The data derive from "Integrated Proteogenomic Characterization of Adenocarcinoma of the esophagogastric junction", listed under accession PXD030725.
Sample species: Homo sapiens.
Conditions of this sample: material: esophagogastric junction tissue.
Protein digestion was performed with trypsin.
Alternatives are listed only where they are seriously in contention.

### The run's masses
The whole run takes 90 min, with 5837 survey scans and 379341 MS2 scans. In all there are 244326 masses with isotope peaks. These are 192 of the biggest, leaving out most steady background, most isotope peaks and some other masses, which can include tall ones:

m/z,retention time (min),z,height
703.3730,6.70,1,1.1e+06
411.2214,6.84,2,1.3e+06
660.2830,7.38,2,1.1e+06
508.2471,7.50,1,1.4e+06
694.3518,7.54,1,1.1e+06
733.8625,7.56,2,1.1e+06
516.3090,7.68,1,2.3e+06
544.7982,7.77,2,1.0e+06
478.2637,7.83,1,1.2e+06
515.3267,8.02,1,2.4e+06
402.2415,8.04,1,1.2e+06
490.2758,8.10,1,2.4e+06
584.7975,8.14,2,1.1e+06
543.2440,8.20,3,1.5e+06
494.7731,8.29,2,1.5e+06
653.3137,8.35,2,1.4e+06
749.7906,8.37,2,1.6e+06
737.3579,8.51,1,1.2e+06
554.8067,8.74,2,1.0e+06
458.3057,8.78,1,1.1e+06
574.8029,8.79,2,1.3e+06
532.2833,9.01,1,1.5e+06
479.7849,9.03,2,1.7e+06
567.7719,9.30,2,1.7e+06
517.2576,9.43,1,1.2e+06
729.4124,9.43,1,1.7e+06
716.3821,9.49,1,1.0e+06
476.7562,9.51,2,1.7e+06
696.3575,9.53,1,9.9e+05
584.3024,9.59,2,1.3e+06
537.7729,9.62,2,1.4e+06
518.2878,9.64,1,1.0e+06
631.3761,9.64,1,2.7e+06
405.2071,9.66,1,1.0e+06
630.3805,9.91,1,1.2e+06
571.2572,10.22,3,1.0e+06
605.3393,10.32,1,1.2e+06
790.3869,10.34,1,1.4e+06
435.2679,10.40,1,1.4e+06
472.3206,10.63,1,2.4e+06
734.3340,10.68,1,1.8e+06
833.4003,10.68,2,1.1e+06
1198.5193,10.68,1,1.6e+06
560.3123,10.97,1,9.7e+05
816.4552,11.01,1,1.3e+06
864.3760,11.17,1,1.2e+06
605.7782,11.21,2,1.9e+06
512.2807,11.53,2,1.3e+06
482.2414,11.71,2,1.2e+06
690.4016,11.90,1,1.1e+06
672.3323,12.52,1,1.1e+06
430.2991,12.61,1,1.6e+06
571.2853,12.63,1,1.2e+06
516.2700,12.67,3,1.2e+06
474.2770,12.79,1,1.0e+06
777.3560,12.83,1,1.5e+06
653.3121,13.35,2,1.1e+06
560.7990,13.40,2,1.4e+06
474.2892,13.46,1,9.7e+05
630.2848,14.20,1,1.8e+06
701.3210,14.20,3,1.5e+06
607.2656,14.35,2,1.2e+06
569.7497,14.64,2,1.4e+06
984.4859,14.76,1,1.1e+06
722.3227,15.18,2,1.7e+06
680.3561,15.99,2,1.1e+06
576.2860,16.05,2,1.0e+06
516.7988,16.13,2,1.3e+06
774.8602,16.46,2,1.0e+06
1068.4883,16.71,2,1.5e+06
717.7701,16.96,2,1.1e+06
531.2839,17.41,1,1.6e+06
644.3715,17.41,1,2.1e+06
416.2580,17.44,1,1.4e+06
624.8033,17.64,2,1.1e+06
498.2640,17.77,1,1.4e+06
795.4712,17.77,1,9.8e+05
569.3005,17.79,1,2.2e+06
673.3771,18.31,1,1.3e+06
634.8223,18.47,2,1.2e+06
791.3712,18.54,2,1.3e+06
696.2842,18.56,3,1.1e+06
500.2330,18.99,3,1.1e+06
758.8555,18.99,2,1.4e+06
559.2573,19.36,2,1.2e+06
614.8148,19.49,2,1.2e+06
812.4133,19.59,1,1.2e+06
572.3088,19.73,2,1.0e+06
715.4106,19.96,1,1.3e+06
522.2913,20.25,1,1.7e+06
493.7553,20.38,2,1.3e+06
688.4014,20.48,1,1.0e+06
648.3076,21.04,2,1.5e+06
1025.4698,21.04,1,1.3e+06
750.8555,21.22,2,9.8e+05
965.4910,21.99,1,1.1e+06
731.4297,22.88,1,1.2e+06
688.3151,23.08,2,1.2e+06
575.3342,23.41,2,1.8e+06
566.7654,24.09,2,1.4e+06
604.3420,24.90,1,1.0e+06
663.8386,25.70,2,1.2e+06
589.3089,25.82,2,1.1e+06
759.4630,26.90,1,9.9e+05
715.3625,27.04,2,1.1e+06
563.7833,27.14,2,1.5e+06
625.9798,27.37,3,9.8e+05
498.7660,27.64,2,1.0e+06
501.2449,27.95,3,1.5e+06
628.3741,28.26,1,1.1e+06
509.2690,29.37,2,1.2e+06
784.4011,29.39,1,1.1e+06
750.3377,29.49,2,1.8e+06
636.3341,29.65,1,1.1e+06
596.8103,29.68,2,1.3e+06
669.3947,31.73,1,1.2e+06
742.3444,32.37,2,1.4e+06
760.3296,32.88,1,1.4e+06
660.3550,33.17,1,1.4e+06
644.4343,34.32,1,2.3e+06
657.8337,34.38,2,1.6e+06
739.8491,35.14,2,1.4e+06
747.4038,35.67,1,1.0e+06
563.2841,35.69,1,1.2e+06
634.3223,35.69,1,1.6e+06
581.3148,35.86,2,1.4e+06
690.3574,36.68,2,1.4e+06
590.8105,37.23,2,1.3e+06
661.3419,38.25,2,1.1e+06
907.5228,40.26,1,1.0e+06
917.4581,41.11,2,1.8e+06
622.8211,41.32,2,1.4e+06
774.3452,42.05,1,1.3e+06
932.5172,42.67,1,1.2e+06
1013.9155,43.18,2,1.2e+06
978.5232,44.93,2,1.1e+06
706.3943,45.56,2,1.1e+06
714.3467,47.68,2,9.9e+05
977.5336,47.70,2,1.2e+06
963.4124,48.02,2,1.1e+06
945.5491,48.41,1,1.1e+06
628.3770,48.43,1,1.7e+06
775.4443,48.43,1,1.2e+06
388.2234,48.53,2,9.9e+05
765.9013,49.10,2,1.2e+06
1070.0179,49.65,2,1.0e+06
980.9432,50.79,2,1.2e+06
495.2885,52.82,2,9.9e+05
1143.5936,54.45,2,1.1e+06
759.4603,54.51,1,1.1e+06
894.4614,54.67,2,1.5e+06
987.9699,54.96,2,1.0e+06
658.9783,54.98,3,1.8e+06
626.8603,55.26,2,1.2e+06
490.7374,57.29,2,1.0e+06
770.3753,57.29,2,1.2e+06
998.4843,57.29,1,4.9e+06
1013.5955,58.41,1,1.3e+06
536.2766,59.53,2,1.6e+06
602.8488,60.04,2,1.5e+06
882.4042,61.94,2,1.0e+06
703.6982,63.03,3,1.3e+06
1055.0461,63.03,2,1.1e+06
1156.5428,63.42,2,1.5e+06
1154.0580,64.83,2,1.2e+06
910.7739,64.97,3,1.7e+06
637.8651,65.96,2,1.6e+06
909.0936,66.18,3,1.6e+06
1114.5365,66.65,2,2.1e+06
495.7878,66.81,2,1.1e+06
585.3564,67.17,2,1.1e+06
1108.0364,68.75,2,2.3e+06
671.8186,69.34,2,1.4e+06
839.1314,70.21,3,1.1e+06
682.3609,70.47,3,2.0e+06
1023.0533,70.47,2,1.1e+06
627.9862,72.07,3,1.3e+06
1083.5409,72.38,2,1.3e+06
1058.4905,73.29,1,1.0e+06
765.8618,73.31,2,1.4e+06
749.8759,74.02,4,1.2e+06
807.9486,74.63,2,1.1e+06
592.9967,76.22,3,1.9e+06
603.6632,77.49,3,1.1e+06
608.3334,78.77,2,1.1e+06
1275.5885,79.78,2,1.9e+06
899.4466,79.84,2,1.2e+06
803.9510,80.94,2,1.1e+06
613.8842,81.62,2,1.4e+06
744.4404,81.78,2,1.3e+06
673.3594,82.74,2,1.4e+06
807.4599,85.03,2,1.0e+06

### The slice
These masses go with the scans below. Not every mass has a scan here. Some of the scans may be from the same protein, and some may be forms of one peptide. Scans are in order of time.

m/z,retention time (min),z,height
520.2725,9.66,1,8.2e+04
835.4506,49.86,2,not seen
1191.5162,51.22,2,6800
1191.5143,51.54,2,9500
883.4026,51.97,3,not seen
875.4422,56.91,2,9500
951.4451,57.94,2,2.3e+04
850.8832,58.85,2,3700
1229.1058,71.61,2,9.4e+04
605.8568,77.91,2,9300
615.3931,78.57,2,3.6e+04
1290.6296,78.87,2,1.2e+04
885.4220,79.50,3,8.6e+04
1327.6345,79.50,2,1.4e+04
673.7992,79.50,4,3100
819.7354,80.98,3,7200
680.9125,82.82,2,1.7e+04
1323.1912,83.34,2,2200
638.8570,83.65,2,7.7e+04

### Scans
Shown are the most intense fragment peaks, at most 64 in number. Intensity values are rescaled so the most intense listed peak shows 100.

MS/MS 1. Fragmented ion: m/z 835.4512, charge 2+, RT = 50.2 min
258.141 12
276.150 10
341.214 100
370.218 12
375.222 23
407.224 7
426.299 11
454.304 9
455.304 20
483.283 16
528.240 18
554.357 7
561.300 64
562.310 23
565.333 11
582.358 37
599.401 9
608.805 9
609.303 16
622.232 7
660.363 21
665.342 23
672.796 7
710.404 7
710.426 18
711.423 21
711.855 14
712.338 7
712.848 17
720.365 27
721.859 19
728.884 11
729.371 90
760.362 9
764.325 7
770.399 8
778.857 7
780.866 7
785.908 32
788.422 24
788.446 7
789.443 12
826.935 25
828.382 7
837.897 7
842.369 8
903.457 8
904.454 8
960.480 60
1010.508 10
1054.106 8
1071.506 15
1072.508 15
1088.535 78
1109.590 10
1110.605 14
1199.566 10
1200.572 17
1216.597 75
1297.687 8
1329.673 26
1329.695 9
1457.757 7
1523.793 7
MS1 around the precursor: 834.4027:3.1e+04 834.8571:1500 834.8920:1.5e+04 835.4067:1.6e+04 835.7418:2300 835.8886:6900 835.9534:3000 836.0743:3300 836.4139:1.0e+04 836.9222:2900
Sequence: VLQLQQGDQVWVEK
Confidence: confident
Not ruled out: n/a
Matched peaks: 258.141 [y2-H2O], 341.214 [b3], 375.222 [y3], 454.304 [b4], 561.300 [y4], 565.333 [b5-NH3], 582.358 [b5], 608.805 [y10^2], 660.363 [y5], 665.342 [y11^2], 710.426 [b6], 720.365 [y12-H2O^2], 729.371 [y12^2], 785.908 [y13^2], 788.422 [y6], 826.935 [precursor-NH3^2], 903.457 [y7], 904.454 [y7 13C], 960.480 [y8], 1010.508 [b9], 1071.506 [y9-NH3], 1072.508 [y9-NH3 13C], 1088.535 [y9], 1109.590 [b10], 1199.566 [y10-NH3], 1216.597 [y10], 1329.673 [y11], 1457.757 [y12], 1523.793 [b13]

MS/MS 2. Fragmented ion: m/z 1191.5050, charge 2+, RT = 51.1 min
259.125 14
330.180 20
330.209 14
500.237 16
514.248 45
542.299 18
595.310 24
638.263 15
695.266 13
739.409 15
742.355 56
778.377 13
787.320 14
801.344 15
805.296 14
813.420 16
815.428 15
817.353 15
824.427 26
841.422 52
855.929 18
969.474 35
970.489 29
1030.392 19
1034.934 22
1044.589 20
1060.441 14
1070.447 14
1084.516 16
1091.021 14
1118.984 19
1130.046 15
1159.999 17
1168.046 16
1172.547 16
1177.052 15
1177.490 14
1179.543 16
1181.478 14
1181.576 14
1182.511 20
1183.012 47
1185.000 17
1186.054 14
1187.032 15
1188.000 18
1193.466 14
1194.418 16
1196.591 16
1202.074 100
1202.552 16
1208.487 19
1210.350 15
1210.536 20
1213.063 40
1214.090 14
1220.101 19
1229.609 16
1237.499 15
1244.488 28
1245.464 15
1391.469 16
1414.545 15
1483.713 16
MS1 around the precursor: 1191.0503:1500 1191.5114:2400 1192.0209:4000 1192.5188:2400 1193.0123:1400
Sequence: no peptide assigned

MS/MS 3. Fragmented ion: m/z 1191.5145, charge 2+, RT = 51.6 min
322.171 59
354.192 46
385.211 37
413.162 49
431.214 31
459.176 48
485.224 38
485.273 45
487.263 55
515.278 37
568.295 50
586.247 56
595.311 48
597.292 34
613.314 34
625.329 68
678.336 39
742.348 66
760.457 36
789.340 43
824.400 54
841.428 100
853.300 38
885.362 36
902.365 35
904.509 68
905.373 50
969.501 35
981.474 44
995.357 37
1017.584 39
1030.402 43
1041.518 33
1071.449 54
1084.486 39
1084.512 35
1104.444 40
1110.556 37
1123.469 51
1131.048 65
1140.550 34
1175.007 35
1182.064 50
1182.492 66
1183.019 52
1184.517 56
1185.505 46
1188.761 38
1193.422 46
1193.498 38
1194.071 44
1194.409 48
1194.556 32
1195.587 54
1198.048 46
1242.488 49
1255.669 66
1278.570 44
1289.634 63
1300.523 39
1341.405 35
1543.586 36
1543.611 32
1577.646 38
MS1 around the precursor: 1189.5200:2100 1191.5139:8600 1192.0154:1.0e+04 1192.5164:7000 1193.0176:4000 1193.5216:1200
Sequence: no confident match

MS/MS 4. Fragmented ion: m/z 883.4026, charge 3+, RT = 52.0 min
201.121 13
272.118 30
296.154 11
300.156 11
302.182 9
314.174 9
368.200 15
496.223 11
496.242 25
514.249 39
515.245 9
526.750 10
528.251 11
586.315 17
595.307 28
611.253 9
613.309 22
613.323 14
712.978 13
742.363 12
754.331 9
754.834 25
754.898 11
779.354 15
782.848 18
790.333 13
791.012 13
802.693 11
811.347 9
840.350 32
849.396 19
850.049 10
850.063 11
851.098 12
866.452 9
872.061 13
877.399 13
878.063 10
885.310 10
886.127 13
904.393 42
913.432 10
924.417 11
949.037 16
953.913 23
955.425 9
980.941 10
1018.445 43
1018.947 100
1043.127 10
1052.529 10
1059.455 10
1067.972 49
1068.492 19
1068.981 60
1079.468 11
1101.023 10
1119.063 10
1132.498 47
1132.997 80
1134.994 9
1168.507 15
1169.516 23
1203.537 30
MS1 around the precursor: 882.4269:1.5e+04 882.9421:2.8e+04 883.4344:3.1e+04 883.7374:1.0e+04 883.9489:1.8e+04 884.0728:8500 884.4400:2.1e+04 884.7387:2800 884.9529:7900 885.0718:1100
Sequence: ELAAEVEVQDGPNEDGEMFMRPGK
Confidence: confident
Not ruled out: n/a
Matched peaks: 300.156 [AEV internal], 314.174 [b3], 368.200 [y6^2], 496.242 [b5-H2O], 514.249 [b5], 526.750 [y9^2], 595.307 [b6-H2O], 613.323 [b6], 742.363 [b7], 754.331 [y13^2], 782.848 [y14^2], 802.693 [y22^3], 840.350 [y15^2], 849.396 [y7-NH3], 866.452 [y7], 877.399 [precursor-H2O^3], 904.393 [y16^2], 953.913 [y17^2], 1018.445 [y18^2], 1018.947 [y18^2 13C], 1059.455 [y19-NH3^2], 1067.972 [y19^2], 1132.498 [y20^2], 1132.997 [y20^2 13C], 1203.537 [y22^2]

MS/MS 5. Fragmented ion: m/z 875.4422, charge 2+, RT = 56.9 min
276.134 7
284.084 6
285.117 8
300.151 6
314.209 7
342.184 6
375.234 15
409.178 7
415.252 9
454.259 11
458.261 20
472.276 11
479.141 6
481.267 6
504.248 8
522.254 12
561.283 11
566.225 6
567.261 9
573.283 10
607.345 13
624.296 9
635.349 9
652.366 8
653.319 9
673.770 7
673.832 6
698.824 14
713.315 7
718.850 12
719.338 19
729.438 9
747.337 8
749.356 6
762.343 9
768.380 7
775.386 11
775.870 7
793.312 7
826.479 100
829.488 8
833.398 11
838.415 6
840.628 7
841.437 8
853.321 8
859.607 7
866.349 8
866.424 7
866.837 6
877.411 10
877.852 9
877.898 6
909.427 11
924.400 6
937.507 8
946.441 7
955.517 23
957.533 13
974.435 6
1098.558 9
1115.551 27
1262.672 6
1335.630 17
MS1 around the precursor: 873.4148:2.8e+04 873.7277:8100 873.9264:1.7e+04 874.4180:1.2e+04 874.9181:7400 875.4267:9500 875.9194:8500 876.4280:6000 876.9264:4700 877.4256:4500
Sequence: SLLTGYC(+57.02)EPPTGVSLR
Confidence: confident
Not ruled out: n/a
Matched peaks: 314.209 [b3], 375.234 [y3], 415.252 [b4], 454.259 [b5-H2O], 472.276 [b5], 607.345 [a6], 635.349 [b6], 718.850 [y13^2], 775.386 [y14^2], 826.479 [y8], 866.424 [precursor-H2O^2], 924.400 [b8], 937.507 [y9-H2O], 955.517 [y9], 1115.551 [y10], 1335.630 [y12]

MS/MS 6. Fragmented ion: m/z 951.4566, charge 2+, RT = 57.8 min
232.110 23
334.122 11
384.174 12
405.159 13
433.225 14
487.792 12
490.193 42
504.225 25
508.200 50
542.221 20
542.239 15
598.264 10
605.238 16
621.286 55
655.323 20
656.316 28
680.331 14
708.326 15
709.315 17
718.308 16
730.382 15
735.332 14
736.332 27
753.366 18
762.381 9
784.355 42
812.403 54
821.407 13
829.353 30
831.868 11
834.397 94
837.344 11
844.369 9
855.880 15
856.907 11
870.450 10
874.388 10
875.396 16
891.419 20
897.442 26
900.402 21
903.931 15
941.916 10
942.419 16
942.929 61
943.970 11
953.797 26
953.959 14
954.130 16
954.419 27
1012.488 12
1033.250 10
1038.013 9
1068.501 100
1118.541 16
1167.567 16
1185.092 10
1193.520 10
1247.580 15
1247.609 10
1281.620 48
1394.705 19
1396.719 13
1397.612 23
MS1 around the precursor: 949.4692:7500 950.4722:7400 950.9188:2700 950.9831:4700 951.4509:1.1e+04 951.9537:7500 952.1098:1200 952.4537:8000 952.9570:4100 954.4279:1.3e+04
Sequence: DYTQINVGNLELSANHN
Confidence: confident
Not ruled out: n/a
Matched peaks: 490.193 [b4-H2O], 508.200 [b4], 542.239 [y5], 621.286 [b5], 655.323 [y6], 718.308 [b6-NH3], 735.332 [b6], 753.366 [y14-NH3^2], 784.355 [y7], 812.403 [y15^2], 834.397 [b7], 874.388 [b8-NH3], 891.419 [b8], 897.442 [y8], 942.929 [precursor-NH3^2], 1068.501 [y10], 1118.541 [b10], 1167.567 [y11], 1247.580 [b11], 1281.620 [y12], 1394.705 [y13]

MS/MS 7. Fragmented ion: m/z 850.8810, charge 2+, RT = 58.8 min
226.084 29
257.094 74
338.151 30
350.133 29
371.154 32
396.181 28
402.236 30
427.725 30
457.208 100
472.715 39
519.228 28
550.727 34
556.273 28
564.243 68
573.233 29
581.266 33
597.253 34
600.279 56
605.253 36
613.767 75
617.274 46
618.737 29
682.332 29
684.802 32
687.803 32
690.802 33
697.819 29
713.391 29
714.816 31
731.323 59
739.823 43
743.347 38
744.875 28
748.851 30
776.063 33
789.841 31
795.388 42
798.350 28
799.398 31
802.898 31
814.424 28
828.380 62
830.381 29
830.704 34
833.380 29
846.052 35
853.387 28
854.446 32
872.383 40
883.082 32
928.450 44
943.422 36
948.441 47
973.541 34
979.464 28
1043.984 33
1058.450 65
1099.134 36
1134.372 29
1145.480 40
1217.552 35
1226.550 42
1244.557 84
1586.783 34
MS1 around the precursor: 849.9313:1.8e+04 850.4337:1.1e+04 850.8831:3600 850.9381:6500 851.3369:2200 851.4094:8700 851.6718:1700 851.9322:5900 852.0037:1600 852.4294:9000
Sequence: GHIYQGSEADSVFSGF
Confidence: fairly confident
Not ruled out: n/a
Matched peaks: 457.208 [y4], 556.273 [y5], 564.243 [b11-H2O^2], 613.767 [b12-H2O^2], 687.803 [b13-NH3^2], 731.323 [b14-NH3^2], 739.823 [b14^2], 743.347 [b7], 872.383 [b8], 943.422 [b9], 1058.450 [b10], 1145.480 [b11], 1226.550 [b12-H2O], 1244.557 [b12]

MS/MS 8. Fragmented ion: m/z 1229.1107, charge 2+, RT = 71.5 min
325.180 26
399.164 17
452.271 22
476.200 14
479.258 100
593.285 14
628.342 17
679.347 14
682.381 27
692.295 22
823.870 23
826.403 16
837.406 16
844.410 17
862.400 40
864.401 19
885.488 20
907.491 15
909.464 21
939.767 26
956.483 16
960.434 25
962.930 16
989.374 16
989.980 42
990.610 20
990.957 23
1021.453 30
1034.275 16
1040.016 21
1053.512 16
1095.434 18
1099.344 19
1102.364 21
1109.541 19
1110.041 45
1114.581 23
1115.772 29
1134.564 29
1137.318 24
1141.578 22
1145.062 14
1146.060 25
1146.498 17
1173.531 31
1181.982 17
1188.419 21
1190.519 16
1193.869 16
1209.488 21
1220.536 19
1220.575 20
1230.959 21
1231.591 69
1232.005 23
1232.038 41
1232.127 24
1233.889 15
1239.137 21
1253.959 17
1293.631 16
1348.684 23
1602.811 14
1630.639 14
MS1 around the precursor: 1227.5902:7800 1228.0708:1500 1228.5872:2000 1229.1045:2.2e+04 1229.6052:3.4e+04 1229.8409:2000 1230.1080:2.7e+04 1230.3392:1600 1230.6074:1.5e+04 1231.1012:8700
Sequence: none found

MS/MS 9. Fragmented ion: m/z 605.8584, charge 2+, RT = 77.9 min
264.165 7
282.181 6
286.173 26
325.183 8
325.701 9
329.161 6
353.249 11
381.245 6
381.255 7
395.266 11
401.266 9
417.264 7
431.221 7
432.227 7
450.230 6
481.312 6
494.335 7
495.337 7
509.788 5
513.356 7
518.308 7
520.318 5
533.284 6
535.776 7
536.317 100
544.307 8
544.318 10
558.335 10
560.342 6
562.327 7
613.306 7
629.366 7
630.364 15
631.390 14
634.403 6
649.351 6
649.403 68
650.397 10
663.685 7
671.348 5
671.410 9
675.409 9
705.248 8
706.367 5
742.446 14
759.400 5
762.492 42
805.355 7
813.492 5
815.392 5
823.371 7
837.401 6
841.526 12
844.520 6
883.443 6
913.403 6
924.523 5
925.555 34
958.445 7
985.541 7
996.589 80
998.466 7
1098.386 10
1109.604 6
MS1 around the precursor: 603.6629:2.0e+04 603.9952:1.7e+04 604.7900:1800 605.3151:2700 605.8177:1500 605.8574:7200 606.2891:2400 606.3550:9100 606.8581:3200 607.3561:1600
Sequence: TLAYLLPAIVH
Confidence: confident
Not ruled out: n/a
Matched peaks: 282.181 [LPA internal], 286.173 [b3], 395.266 [LLPA internal], 431.221 [b4-H2O], 536.317 [y5], 544.318 [b5-H2O], 562.327 [b5], 649.403 [y6], 675.409 [b6], 762.492 [y7], 925.555 [y8], 996.589 [y9]

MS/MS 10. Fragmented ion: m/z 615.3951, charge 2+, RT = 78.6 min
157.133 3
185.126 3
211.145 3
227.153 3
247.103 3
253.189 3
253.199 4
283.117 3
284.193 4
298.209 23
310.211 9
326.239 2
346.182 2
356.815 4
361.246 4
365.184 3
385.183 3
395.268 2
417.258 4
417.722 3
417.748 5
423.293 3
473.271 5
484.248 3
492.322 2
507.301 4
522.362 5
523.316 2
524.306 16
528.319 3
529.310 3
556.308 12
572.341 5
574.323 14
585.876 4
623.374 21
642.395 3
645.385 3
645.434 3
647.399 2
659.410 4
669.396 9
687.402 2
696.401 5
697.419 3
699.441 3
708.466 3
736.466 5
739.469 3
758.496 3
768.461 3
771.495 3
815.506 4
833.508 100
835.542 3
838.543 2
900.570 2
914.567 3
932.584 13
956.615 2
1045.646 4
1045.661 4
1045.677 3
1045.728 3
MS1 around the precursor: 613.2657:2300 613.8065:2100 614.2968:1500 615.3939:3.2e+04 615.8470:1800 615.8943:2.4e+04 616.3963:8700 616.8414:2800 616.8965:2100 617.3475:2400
Sequence: ALLVPLVYTIK
Confidence: confident
Not ruled out: n/a
Matched peaks: 157.133 [a2], 185.126 [b2], 211.145 [PL internal], 298.209 [b3], 310.211 [LVP internal], 361.246 [y3], 417.258 [y7^2], 423.293 [LLVP internal], 473.271 [PLVY internal], 524.306 [y4], 574.323 [PLVYT internal], 623.374 [y5], 687.402 [PLVYTI internal], 736.466 [y6], 815.506 [y7-H2O], 833.508 [y7], 914.567 [y8-H2O], 932.584 [y8], 1045.661 [y9]

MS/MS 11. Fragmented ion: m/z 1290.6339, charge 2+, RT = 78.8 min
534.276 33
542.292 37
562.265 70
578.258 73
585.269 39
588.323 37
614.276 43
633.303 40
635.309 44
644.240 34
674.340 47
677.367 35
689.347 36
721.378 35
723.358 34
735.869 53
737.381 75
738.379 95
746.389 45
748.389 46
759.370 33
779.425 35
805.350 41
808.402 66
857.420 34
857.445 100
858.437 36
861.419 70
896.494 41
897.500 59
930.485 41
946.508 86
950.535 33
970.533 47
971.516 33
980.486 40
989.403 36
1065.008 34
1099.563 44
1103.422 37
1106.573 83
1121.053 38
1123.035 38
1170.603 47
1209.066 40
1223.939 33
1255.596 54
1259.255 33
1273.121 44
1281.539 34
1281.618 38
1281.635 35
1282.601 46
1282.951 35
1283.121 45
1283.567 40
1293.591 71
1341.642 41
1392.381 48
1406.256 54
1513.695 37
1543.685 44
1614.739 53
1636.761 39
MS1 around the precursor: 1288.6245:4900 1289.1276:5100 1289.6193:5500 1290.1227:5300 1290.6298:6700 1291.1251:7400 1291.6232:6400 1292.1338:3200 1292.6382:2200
Sequence: APPIYTDVLEFDDGTPATMSQIAK
Confidence: leaning
Not ruled out: n/a
Matched peaks: 542.292 [b5], 677.367 [y6], 857.445 [b8], 946.508 [y9], 970.533 [b9], 1099.563 [b10], 1281.618 [precursor-H2O^2]

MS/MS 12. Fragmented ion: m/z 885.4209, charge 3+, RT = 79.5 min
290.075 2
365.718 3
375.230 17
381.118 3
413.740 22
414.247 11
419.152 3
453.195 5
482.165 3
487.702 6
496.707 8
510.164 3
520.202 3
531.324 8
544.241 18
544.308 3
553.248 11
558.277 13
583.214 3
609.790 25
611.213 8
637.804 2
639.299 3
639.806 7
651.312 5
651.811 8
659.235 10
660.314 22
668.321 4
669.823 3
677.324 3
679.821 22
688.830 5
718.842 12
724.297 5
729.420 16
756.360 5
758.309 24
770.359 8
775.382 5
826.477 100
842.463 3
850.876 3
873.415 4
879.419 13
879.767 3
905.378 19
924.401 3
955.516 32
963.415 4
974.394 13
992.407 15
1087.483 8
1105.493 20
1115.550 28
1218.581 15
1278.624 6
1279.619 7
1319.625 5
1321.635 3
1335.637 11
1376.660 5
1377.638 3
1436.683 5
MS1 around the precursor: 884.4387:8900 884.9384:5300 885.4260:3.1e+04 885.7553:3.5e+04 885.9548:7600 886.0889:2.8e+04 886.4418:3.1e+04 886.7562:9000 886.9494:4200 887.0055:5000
Against scan 5, the neutral mass is about 904.37 Da heavier. Recurring here: that scan's y3, y8, y9, y10, y12, y13^2 and y14^2. Shifted by that mass: scan 5's b3 to 1218.581 (b11 here), b4 to 1319.625 (b12 here), b5 to 1376.660 (b13 here).
Sequence: HGGEDYVFSLLTGYC(+57.02)EPPTGVSLR
Confidence: confident
Not ruled out: n/a
Matched peaks: 375.230 [y3], 413.740 [y8^2], 453.195 [b8^2], 487.702 [b9-H2O^2], 496.707 [b9^2], 510.164 [GYC(+57.02)E internal], 531.324 [y5], 544.241 [b10-H2O^2], 553.248 [b10^2], 558.277 [y10^2], 609.790 [b11^2], 639.806 [y11^2], 651.312 [b12-H2O^2], 659.235 [b6], 660.314 [b12^2], 668.321 [y12^2], 679.821 [b13-H2O^2], 688.830 [b13^2], 718.842 [y13^2], 729.420 [y7], 758.309 [b7], 770.359 [b14^2], 775.382 [y14^2], 826.477 [y8], 879.419 [precursor-H2O^3], 905.378 [b8], 955.516 [y9], 963.415 [b17^2], 974.394 [b9-H2O], 992.407 [b9], 1087.483 [b10-H2O], 1105.493 [b10], 1115.550 [y10], 1218.581 [b11], 1278.624 [y11], 1279.619 [y11 13C], 1319.625 [b12], 1335.637 [y12], 1376.660 [b13], 1436.683 [y13]

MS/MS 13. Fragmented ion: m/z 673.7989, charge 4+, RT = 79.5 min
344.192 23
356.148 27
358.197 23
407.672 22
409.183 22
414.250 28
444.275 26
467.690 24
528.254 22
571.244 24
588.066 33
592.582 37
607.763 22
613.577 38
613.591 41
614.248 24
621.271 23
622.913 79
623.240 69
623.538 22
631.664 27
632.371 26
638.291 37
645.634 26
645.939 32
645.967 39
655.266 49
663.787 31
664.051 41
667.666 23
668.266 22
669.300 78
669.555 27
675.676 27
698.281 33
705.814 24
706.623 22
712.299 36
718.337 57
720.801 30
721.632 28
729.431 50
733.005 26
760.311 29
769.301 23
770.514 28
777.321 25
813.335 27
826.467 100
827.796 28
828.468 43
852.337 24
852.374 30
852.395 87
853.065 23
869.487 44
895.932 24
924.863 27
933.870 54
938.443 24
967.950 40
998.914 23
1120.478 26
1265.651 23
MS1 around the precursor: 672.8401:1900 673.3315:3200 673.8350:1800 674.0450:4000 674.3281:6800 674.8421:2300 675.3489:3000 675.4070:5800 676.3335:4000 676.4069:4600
Sequence: HGGEDYVFSLLTGYC(+57.02)EPPTGVSLR and a calcium ion in place of two protons (+37.947 Da), position not fixed by the fragments
Confidence: doubtful
Not ruled out: n/a
Matched peaks: 632.371 [y6], 669.300 [precursor-H2O^4], 669.555 [precursor-NH3^4], 729.431 [y7], 826.467 [y8], 924.863 [b16-H2O^2], 933.870 [b16^2], 967.950 [y17^2]

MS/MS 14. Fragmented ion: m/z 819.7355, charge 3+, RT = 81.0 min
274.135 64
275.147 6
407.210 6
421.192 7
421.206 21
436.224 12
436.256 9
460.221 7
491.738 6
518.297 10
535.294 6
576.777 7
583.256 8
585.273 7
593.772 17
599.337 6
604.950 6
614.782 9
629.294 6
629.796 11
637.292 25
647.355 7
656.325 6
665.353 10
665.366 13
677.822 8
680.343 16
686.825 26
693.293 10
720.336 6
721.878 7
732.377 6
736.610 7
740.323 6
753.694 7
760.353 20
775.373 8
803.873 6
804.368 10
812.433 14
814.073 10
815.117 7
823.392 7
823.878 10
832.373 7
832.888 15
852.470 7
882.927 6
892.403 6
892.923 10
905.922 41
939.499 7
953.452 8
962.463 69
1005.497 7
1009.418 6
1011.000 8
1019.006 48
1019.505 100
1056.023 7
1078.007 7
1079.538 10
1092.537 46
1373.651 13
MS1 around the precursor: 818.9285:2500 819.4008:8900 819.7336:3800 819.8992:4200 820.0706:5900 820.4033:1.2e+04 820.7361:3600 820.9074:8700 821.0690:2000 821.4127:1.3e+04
Sequence: KGHIYQGSEADSVFSGFLIFPSA
Confidence: confident
Not ruled out: n/a
Matched peaks: 274.135 [y3], 421.206 [y4], 436.224 [b8^2], 491.738 [b9-H2O^2], 585.273 [b11-NH3^2], 593.772 [b11^2], 599.337 [b5], 637.292 [b12^2], 677.822 [b13-H2O^2], 686.825 [b13^2], 760.353 [b14^2], 803.873 [b15^2], 804.368 [b15^2 13C], 814.073 [precursor-NH3^3], 823.392 [b16-H2O^2], 823.878 [b16-NH3^2], 832.373 [b16^2], 905.922 [b17^2], 953.452 [b18-H2O^2], 962.463 [b18^2], 1019.006 [b19^2], 1019.505 [b19^2 13C], 1092.537 [b20^2]

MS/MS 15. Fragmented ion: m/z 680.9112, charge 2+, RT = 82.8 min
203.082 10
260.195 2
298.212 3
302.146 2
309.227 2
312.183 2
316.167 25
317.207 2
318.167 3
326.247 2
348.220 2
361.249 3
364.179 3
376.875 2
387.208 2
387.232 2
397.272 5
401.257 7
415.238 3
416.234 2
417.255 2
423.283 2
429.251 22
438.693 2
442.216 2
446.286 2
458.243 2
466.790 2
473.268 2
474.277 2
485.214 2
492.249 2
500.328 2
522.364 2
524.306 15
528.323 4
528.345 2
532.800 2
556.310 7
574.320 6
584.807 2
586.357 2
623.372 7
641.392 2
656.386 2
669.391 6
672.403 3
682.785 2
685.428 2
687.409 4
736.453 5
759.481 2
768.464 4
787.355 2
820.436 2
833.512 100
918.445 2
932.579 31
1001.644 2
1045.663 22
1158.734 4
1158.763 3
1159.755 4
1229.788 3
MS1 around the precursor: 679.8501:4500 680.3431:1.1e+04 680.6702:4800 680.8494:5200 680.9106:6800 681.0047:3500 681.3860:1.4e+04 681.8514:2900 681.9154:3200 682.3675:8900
Compared with scan 10, this peptide measures about 131.03 Da heavier. Shared peaks include scan 10's y3, y4, y5, y6, y7, y7^2, y8 and y9. Shifted by that mass: scan 10's b2 to 316.167 (b3 here), b3 to 429.251 (b4 here).
Sequence: MALLVPLVYTIK
Confidence: confident
Not ruled out: n/a
Matched peaks: 203.082 [b2], 260.195 [y2], 298.212 [ALL internal], 316.167 [b3], 361.249 [y3], 401.257 [a4], 417.255 [y7^2], 429.251 [b4], 466.790 [y8^2], 500.328 [a5], 524.306 [y4], 528.323 [b5], 574.320 [PLVYT internal], 623.372 [y5], 672.403 [precursor-NH3^2], 687.409 [PLVYTI internal], 736.453 [y6], 833.512 [y7], 932.579 [y8], 1045.663 [y9], 1158.763 [y10], 1229.788 [y11]

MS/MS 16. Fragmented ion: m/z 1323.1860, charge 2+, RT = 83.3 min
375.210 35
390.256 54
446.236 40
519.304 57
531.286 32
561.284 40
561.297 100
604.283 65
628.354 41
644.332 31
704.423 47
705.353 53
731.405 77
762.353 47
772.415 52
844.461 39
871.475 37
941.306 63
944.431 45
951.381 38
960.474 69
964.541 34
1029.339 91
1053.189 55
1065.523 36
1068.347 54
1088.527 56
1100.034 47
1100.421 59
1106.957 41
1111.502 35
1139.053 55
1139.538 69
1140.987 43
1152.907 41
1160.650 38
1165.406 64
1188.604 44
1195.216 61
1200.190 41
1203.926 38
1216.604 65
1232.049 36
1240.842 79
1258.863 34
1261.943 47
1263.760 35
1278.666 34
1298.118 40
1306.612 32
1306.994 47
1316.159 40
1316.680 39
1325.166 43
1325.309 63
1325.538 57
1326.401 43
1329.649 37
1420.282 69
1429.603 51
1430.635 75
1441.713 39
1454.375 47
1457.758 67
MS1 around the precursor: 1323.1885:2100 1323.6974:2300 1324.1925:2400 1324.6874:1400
Compared with scan 1, this peptide measures about 975.47 Da heavier. Shared peaks include scan 1's y4, y8, y9, y10 and y11. Shifted by that mass: scan 1's b3 to 1316.680 (b13 here).
Sequence: GLFQVVSGGMVLQLQQGDQVWVEK
Confidence: fairly confident
Not ruled out: n/a
Matched peaks: 446.236 [b4], 561.297 [y4], 731.405 [b7], 960.474 [y8], 1088.527 [y9], 1216.604 [y10], 1316.680 [b13], 1329.649 [y11]

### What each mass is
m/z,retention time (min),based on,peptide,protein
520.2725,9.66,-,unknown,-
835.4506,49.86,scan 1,VLQLQQGDQVWVEK,C1QA
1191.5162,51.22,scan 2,unknown,-
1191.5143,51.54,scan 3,unknown,-
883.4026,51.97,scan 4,ELAAEVEVQDGPNEDGEMFMRPGK,CYC1
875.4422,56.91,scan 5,SLLTGYC(+57.02)EPPTGVSLR,CYC1
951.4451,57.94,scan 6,DYTQINVGNLELSANHN,DDX17
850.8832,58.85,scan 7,GHIYQGSEADSVFSGF,C1QA
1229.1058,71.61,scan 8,unknown,-
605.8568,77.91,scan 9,TLAYLLPAIVH,DDX17
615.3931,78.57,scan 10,ALLVPLVYTIK,CYC1
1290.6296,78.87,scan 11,APPIYTDVLEFDDGTPATMSQIAK (uncertain),"CYC1, if the peptide is right"
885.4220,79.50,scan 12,HGGEDYVFSLLTGYC(+57.02)EPPTGVSLR,CYC1
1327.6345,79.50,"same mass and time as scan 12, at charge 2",HGGEDYVFSLLTGYC(+57.02)EPPTGVSLR,CYC1
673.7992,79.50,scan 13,HGGEDYVFSLLTGYC(+57.02)EPPTGVSLR + a calcium ion in place of two protons (+37.947 Da) (site open) (only a guess),"CYC1, if the peptide is right"
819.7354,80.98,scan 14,KGHIYQGSEADSVFSGFLIFPSA,C1QA
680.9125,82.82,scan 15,MALLVPLVYTIK,CYC1
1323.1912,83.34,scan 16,GLFQVVSGGMVLQLQQGDQVWVEK,C1QA
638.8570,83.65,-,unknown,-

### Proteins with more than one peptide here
- Scans 1, 7, 14 and 16: 4 peptides of Complement C1q subcomponent subunit A (C1QA, P02745). These scans cover residues 196-219 and 223-245 of its 245 residues.
- Scans 4, 5, 10, 12 and 15: 5 peptides of Cytochrome c1, heme protein, mitochondrial (CYC1, P08574). These scans cover residues 147-170, 205-228 and 296-307 of its 325 residues. Scans 11 and 13 may belong here too.
- Scans 6 and 9: 2 peptides of Probable ATP-dependent RNA helicase DDX17 (DDX17, Q92841). These scans cover residues 222-232 and 373-389 of its 729 residues.